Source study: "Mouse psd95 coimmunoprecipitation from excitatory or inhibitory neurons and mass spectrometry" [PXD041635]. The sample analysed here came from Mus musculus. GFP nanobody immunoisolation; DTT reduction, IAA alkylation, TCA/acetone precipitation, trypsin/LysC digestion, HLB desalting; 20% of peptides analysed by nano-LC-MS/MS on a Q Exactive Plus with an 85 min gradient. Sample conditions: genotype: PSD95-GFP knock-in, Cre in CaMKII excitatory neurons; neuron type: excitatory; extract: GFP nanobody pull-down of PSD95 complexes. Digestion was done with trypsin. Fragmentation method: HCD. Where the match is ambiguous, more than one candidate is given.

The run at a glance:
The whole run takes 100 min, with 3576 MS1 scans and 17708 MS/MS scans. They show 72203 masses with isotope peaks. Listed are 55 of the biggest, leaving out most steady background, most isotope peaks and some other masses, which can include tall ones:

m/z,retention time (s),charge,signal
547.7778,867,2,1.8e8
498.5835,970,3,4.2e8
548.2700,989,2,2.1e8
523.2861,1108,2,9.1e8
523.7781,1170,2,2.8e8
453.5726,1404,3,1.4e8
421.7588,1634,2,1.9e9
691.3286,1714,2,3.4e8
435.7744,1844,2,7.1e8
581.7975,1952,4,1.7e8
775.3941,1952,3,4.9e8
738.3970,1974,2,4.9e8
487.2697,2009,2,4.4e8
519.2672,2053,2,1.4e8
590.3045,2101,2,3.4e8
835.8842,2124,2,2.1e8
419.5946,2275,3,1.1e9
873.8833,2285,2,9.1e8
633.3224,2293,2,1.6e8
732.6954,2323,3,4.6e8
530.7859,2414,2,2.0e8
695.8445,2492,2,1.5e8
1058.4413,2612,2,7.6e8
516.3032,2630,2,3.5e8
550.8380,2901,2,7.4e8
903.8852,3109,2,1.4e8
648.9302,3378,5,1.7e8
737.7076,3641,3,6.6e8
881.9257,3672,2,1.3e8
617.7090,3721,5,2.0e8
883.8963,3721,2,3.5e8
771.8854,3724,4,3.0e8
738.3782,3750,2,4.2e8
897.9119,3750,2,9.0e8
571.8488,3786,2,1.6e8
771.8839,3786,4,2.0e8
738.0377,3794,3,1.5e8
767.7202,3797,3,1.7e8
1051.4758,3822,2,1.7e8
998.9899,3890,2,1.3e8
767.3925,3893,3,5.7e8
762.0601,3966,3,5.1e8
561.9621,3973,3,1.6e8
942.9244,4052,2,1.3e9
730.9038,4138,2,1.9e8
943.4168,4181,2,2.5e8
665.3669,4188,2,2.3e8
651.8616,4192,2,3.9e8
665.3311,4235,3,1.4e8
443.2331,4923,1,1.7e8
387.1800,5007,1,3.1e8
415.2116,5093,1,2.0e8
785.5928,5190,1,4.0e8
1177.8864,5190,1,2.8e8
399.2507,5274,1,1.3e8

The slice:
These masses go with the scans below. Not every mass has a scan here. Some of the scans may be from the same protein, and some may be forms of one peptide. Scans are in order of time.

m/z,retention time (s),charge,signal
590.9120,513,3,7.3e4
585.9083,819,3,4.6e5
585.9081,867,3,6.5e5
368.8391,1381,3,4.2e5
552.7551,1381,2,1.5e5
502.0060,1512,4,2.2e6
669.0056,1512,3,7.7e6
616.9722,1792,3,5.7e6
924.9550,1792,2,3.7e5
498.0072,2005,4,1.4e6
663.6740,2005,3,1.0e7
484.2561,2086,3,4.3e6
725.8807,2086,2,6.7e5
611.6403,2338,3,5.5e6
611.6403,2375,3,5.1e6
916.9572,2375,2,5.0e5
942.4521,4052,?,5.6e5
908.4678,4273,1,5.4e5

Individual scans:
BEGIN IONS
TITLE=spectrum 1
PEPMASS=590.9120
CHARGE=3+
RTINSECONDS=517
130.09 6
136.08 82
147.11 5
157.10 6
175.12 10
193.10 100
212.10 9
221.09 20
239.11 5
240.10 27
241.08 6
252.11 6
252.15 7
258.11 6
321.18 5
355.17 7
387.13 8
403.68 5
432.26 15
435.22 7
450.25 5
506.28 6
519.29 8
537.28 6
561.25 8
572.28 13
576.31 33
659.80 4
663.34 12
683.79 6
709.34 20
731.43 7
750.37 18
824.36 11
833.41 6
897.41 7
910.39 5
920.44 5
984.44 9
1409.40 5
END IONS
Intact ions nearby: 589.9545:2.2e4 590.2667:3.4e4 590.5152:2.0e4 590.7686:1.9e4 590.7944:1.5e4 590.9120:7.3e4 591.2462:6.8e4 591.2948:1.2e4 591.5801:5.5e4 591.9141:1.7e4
Best candidate: EQM(ox)MNHSM(ox)SSGSGSLR
Estimated confidence: confident, 98%
Peak assignments: 576.31 is y6+, 240.10 is b2-H2O+, 750.37 is y8+, 432.26 is y4+, 663.34 is y7+, 175.12 is y1+, 984.44 is y10+, 519.29 is y5+, 387.13 is b3-H2O+, 561.25 is y11++, 897.41 is y9+, 833.41 is y9-CH4SO+, 683.79 is y13++, 258.11 is b2+, 241.08 is b2-NH3+, 920.44 is y10-CH4SO+

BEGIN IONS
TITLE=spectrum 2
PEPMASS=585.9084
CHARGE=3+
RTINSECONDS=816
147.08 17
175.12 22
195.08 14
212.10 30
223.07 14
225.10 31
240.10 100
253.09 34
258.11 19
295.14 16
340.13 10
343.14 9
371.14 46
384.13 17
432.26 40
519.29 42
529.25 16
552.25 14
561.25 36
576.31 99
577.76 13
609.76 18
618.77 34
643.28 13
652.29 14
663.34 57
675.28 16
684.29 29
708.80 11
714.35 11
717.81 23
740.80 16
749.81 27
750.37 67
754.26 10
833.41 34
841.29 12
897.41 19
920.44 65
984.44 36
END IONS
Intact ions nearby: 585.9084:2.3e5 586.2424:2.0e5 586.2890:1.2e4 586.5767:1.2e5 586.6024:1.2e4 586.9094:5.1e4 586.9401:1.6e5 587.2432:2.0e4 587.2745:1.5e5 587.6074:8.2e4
Against scan 1, this peptide measures about 15.01 Da lighter. The peaks in common include that scan's y4+, y5+, y6+, y7+, y8+, y9+, y10+ and y11++.
Best candidate: EQMMN(deam)HSM(ox)SSGSGSLR
Estimated confidence: confident, 99%
Peak assignments: 240.10 is b2-H2O+, 576.31 is y6+, 750.37 is y8+, 920.44 is y10-CH4SO+, 663.34 is y7+, 371.14 is b3-H2O+, 519.29 is y5+, 432.26 is y4+, 984.44 is y10+, 561.25 is y11++, 253.09 is int(N(deam)H), 618.77 is y12++, 833.41 is y9-CH4SO+, 225.10 is int(HS), 684.29 is y13++, 749.81 is y14++, 717.81 is y14-CH4SO++, 175.12 is y1+, 258.11 is b2+, 897.41 is y9+, 609.76 is y12-H2O++, 384.13 is int(MN(deam)H), 675.28 is y13-H2O++, 740.80 is y14-H2O++, 529.25 is y11-CH4SO++, 552.25 is y11-H2O++, 652.29 is y13-CH4SO++, 841.29 is b7-H2O+, 340.13 is int(N(deam)HS), 754.26 is b6-H2O+

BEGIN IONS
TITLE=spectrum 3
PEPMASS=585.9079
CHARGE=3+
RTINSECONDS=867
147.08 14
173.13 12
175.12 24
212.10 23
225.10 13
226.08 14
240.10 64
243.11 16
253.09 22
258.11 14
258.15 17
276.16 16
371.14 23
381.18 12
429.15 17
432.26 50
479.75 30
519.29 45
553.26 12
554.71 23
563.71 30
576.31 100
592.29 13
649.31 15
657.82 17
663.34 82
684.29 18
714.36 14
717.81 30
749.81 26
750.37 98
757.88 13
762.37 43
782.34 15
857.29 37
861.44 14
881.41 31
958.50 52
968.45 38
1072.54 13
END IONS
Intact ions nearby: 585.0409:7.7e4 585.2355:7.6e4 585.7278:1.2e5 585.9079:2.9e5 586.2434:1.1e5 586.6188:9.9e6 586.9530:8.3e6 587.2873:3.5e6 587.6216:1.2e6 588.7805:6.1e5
Same precursor as scan 2. A modification may sit on another residue here, which would move the fragments between the two sites. The peaks in common include scan 2's y1+, y4+, y5+, y6+, y7+, y8+, y13++ and y14++.
Best candidate: EQMM(ox)N(deam)HSMSSGSGSLR
Estimated confidence: confident, 98%
Peak assignments: 576.31 is y6+, 750.37 is y8+, 663.34 is y7+, 240.10 is b2-H2O+, 432.26 is y4+, 519.29 is y5+, 968.45 is y10+, 857.29 is b7-H2O+, 881.41 is y9+, 717.81 is y14-CH4SO++, 749.81 is y14++, 175.12 is y1+, 371.14 is b3-H2O+, 253.09 is int(N(deam)H), 684.29 is y13++, 429.15 is b7-H2O++, 258.15 is int(GSL), 258.11 is b2+, 225.10 is int(HS), 553.26 is y11++

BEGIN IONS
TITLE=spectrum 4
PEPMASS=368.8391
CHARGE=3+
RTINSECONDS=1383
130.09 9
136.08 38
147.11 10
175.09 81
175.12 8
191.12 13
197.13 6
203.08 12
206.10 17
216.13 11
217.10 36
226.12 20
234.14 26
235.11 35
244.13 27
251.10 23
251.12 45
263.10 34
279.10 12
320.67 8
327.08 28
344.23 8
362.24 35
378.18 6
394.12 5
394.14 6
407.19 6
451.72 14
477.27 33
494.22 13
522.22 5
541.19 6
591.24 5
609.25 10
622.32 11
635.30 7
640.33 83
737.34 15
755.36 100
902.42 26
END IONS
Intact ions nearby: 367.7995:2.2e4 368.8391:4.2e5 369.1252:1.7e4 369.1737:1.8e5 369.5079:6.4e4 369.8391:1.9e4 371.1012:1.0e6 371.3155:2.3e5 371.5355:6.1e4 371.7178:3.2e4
Best candidate: AMFDYDKSK
Estimated confidence: confident, 99%
Peak assignments: 755.36 is y6+, 640.33 is y5+, 175.09 is a2+, 136.08 is Y immonium, 235.11 is int(FD-CO), 362.24 is y3+, 263.10 is int(FD), 477.27 is y4+, 244.13 is int(DK), 234.14 is y2+, 902.42 is y7+, 251.10 is int(DY-CO), 737.34 is y6-H2O+, 451.72 is y7++, 494.22 is int(YDKS), 203.08 is b2+, 279.10 is int(DY), 216.13 is y2-H2O+, 622.32 is y5-H2O+, 147.11 is y1+, 130.09 is y1-NH3+, 344.23 is y3-H2O+, 320.67 is y5++, 407.19 is int(YDK), 541.19 is int(FDYD), 378.18 is y6++, 394.14 is int(MFD), 522.22 is int(DYDK), 394.12 is int(DYD)

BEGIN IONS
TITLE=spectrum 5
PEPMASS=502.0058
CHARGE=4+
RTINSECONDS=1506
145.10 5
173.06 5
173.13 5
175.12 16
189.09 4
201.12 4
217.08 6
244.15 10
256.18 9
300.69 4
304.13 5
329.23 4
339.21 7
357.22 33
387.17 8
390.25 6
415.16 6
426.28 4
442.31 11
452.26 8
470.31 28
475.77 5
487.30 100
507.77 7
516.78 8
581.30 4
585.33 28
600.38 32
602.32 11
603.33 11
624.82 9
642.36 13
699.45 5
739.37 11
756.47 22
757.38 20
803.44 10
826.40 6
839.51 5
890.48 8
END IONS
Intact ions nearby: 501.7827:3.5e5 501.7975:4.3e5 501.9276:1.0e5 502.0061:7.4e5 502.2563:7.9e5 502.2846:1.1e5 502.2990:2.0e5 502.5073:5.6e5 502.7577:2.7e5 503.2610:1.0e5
Best candidate: RVTLDGDSEEM(ox)GVIPSKR
Estimated confidence: confident, 99%
Peak assignments: 487.30 is y4+, 357.22 is b3+, 600.38 is y5+, 585.33 is b5+, 470.31 is b4+, 756.47 is y7+, 757.38 is b7+, 175.12 is y1+, 642.36 is b6+, 442.31 is a4+, 739.37 is b7-H2O+, 244.15 is y4++, 256.18 is b2+, 624.82 is y11++, 452.26 is y8++, 516.78 is y9++, 507.77 is y9-H2O++, 339.21 is b3-H2O+, 217.08 is int(SE), 826.40 is b8-H2O+, 390.25 is y3+, 304.13 is int(M(ox)GV), 173.06 is int(DG), 173.13 is int(VT-CO), 699.45 is y6+, 839.51 is y8-CH4SO+, 300.69 is y5++, 581.30 is y10++, 201.12 is int(VT), 189.09 is int(SE-CO), 329.23 is a3+

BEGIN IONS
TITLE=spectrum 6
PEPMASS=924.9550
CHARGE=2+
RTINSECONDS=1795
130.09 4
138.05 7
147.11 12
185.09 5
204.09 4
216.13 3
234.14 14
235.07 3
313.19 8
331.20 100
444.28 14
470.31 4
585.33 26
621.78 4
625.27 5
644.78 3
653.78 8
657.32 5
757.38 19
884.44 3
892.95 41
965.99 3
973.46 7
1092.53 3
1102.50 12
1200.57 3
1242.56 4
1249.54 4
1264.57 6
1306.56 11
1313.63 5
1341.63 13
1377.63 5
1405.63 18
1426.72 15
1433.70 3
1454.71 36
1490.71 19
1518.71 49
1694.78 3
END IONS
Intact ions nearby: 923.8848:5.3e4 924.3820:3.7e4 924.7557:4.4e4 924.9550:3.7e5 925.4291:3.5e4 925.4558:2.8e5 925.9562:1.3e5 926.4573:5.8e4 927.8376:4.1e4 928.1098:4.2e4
Relative to scan 5, the neutral mass is about 156.10 Da lighter. Recurring here: that scan's b4+, b5+ and b7+. Moved by the same mass: that scan's y3+ to 234.14 (y2+ here), y4+ to 331.20 (y3+ here), y5+ to 444.28 (y4+ here).
Best candidate: RVTLDGDSEEM(ox)GVIPSK
Estimated confidence: confident, 99%
Peak assignments: 331.20 is y3+, 1518.71 is b14+, 892.95 is p-CH4SO++, 1454.71 is b14-CH4SO+, 585.33 is b5+, 1490.71 is a14+, 757.38 is b7+, 1405.63 is b13+, 234.14 is y2+, 444.28 is y4+, 1341.63 is b13-CH4SO+, 147.11 is y1+, 1102.50 is b10+, 1306.56 is b12+, 313.19 is y3-H2O+, 653.78 is b12++, 973.46 is b9+, 1264.57 is y12+, 625.27 is b11++, 185.09 is int(PS), 1377.63 is a13+, 470.31 is b4+, 130.09 is y1-NH3+, 1242.56 is b12-CH4SO+, 1249.54 is b11+, 644.78 is b12-H2O++, 1092.53 is y10+, 1200.57 is y12-CH4SO+, 216.13 is y2-H2O+

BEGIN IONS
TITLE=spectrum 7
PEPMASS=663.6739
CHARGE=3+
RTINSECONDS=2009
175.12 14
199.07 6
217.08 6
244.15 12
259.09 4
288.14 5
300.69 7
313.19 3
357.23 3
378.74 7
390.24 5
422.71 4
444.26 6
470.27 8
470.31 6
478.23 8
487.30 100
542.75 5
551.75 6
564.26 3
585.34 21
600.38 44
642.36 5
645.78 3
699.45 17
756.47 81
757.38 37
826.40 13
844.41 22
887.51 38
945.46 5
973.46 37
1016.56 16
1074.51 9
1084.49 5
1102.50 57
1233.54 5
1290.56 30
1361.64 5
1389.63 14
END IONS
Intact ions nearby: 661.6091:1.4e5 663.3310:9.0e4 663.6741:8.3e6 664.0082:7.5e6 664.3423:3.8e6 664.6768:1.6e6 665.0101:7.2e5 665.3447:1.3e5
Against scan 5, the neutral mass is about 15.99 Da lighter. Recurring here: that scan's y1+, y3+, y4+, y4++, y5+, y5++, y6+ and y7+. Shifted by that mass, divided by the ion's charge: that scan's y8++ to 444.26.
Best candidate: RVTLDGDSEEMGVIPSKR
Estimated confidence: confident, 99%
Peak assignments: 487.30 is y4+, 756.47 is y7+, 1102.50 is b10+, 600.38 is y5+, 887.51 is y8+, 973.46 is b9+, 757.38 is b7+, 1290.56 is b12+, 844.41 is b8+, 585.34 is b5+, 699.45 is y6+, 1016.56 is y9+, 1389.63 is b13+, 175.12 is y1+, 826.40 is b8-H2O+, 244.15 is y4++, 1074.51 is a10+, 478.23 is b9-H2O++, 470.27 is y4-NH3+, 300.69 is y5++, 378.74 is y7++, 470.31 is b4+, 551.75 is b10++, 444.26 is y8++, 199.07 is int(SE-H2O), 217.08 is int(SE), 1233.54 is b11+, 1361.64 is a13+, 945.46 is a9+, 642.36 is b6+, 542.75 is b10-H2O++, 288.14 is int(MGV), 1084.49 is b10-H2O+, 390.24 is y3+, 422.71 is b8++, 259.09 is int(EE), 645.78 is b12++, 313.19 is int(PSK), 357.23 is b3+

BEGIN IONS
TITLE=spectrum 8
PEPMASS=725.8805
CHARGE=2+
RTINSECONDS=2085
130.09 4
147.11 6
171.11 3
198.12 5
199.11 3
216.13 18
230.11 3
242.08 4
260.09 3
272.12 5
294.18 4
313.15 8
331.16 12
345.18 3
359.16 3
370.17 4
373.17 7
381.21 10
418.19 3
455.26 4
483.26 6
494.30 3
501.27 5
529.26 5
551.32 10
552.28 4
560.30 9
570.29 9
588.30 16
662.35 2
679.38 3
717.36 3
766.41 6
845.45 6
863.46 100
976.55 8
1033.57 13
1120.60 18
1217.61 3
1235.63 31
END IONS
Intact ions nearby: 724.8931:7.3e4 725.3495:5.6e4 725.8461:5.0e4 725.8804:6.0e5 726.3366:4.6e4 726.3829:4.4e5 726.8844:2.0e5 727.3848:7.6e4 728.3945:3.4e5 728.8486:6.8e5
Best candidate: SKDSGLPSQGLSFK
Estimated confidence: confident, 99%
Peak assignments: 863.46 is y8+, 1235.63 is y12+, 1120.60 is y11+, 216.13 is b2+, 588.30 is b6+, 1033.57 is y10+, 331.16 is b3+, 381.21 is y3+, 551.32 is y5+, 570.29 is b6-H2O+, 560.30 is a6+, 313.15 is b3-H2O+, 976.55 is y9+, 373.17 is int(DSGL), 845.45 is y8-H2O+, 147.11 is y1+, 483.26 is int(PSQGL), 766.41 is y7+, 198.12 is b2-H2O+, 294.18 is y2+, 242.08 is int(DSG-H2O), 370.17 is int(PSQG), 130.09 is y1-NH3+, 260.09 is int(DSG), 679.38 is y6+, 199.11 is b2-NH3+, 494.30 is y4+, 1217.61 is y12-H2O+, 418.19 is b4+, 171.11 is int(GL), 662.35 is y6-NH3+

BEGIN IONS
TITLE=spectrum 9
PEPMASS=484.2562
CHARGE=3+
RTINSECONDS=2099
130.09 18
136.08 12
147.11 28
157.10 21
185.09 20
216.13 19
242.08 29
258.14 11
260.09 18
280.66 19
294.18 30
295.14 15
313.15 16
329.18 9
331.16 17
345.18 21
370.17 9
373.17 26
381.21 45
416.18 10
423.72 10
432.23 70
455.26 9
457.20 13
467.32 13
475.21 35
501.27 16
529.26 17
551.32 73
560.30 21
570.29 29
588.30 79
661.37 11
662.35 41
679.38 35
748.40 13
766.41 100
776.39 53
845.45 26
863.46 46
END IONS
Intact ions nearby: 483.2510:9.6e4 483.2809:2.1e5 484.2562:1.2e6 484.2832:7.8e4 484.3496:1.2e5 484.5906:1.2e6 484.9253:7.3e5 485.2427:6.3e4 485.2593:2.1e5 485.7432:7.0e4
Same neutral mass as scan 8, in a different charge state and at about the same time. Recurring here: that scan's b6+, y1+, y2+, y3+, y5+, y6+, y7+ and y8+.
Best candidate: SKDSGLPSQGLSFK
Estimated confidence: confident, 99%
Peak assignments: 766.41 is y7+, 588.30 is b6+, 551.32 is y5+, 432.23 is y8++, 863.46 is y8+, 381.21 is y3+, 662.35 is y6-NH3+, 475.21 is b5+, 679.38 is y6+, 294.18 is y2+, 242.08 is int(DSG-H2O), 570.29 is b6-H2O+, 147.11 is y1+, 845.45 is y8-H2O+, 373.17 is int(DSGL), 157.10 is int(PS-CO), 560.30 is a6+, 185.09 is int(PS), 216.13 is b2+, 260.09 is int(DSG), 130.09 is y1-NH3+, 331.16 is b3+, 313.15 is b3-H2O+, 748.40 is y7-H2O+, 457.20 is b5-H2O+, 661.37 is y6-H2O+, 258.14 is int(SGL), 423.72 is y8-NH3++, 370.17 is int(PSQG)

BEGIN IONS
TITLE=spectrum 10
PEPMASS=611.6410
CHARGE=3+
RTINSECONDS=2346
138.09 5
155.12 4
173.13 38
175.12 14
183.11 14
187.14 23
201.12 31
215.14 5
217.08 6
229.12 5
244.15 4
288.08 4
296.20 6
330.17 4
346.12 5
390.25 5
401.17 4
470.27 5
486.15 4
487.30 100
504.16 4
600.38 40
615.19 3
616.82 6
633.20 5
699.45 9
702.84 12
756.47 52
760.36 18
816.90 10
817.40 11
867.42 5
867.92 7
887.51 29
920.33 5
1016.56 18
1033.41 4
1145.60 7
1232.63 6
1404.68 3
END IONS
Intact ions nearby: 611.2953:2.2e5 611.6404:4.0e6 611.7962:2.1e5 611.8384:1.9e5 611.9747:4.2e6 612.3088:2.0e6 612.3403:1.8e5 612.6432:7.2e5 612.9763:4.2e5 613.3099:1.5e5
Relative to scan 7, this peptide measures about 156.10 Da lighter. Shared peaks include that scan's y3+, y4+, y4++, y5+, y6+, y7+, y8+ and y9+. Shifted by that mass: scan 7's b3+ to 201.12 (b2+ here).
Best candidate: VTLDGDSEEMGVIPSKR
Estimated confidence: confident, 99%
Peak assignments: 487.30 is y4+, 756.47 is y7+, 600.38 is y5+, 173.13 is a2+, 201.12 is b2+, 887.51 is y8+, 187.14 is int(TL-CO), 760.36 is y14++, 1016.56 is y9+, 183.11 is b2-H2O+, 175.12 is y1+, 702.84 is y13++, 817.40 is y15++ isotope, 816.90 is y15++, 699.45 is y6+, 867.92 is y16++ isotope, 1145.60 is y10+, 1232.63 is y11+, 616.82 is y11++, 296.20 is b3-H2O+, 217.08 is int(SE), 470.27 is y4-NH3+, 390.25 is y3+, 346.12 is int(SEE), 229.12 is int(LD), 215.14 is int(TL), 867.42 is y16++, 288.08 is int(DGD), 330.17 is int(TLD), 401.17 is int(LDGD), 244.15 is y4++, 1404.68 is y13+

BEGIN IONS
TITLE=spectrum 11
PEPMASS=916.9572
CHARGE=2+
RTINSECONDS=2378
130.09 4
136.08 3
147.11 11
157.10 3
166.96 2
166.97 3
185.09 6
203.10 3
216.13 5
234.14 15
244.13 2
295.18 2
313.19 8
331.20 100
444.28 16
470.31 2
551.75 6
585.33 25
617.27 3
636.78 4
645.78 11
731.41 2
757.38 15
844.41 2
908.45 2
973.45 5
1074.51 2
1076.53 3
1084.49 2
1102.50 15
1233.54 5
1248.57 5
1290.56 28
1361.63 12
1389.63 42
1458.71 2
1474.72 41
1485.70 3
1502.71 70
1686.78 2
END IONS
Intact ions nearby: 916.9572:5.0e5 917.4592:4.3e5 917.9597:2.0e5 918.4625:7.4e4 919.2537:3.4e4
Against scan 6, the neutral mass is about 16.00 Da lighter. Shared peaks include scan 6's b5+, b7+, b9+, b10+, y1+, y2+, y3+ and y4+. Shifted by that mass, divided by the ion's charge: scan 6's b11+ to 1233.54, b11++ to 617.27, b12+ to 1290.56, b12++ to 645.78, b13+ to 1389.63.
Best candidate: RVTLDGDSEEMGVIPSK
Estimated confidence: confident, 99%
Peak assignments: 331.20 is y3+, 1502.71 is b14+, 1389.63 is b13+, 1474.72 is a14+, 1290.56 is b12+, 585.33 is b5+, 444.28 is y4+, 234.14 is y2+, 1102.50 is b10+, 757.38 is b7+, 1361.63 is a13+, 147.11 is y1+, 645.78 is b12++, 313.19 is y3-H2O+, 185.09 is int(PS), 551.75 is b10++, 973.45 is b9+, 1248.57 is y12+, 1233.54 is b11+, 216.13 is y2-H2O+, 130.09 is y1-NH3+, 636.78 is b12-H2O++, 157.10 is int(GV), 1485.70 is b14-NH3+, 1076.53 is y10+, 617.27 is b11++, 1084.49 is b10-H2O+, 470.31 is b4+, 731.41 is y7+, 1074.51 is a10+, 1686.78 is b16+, 844.41 is b8+, 908.45 is p-NH3++

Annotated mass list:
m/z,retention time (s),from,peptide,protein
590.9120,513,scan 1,EQM(ox)MNHSM(ox)SSGSGSLR,Dlg2
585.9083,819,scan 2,EQMMN(deam)HSM(ox)SSGSGSLR,Dlg2
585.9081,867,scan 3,EQMM(ox)N(deam)HSMSSGSGSLR,Dlg2
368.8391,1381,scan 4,AMFDYDKSK,Dlg2
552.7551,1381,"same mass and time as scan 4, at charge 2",AMFDYDKSK,Dlg2
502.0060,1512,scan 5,RVTLDGDSEEM(ox)GVIPSKR,Dlg2
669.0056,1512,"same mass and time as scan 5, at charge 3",RVTLDGDSEEM(ox)GVIPSKR,Dlg2
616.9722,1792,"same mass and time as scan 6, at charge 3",RVTLDGDSEEM(ox)GVIPSK,Dlg2
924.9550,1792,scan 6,RVTLDGDSEEM(ox)GVIPSK,Dlg2
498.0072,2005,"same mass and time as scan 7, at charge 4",RVTLDGDSEEMGVIPSKR,Dlg2
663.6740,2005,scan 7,RVTLDGDSEEMGVIPSKR,Dlg2
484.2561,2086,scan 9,SKDSGLPSQGLSFK,Dlg2
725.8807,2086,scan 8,SKDSGLPSQGLSFK,Dlg2
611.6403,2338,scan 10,VTLDGDSEEMGVIPSKR,Dlg2
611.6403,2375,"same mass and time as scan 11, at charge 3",RVTLDGDSEEMGVIPSK,Dlg2
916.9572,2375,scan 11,RVTLDGDSEEMGVIPSK,Dlg2
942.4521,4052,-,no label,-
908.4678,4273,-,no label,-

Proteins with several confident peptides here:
- Scans 1, 2, 3, 4, 5, 6, 7, 8, 9, 10 and 11: 6 peptides of Disks large homolog 2 (Dlg2, Q91XM9). These scans cover residues 517-532, 543-563 and 583-600 of its 852 residues.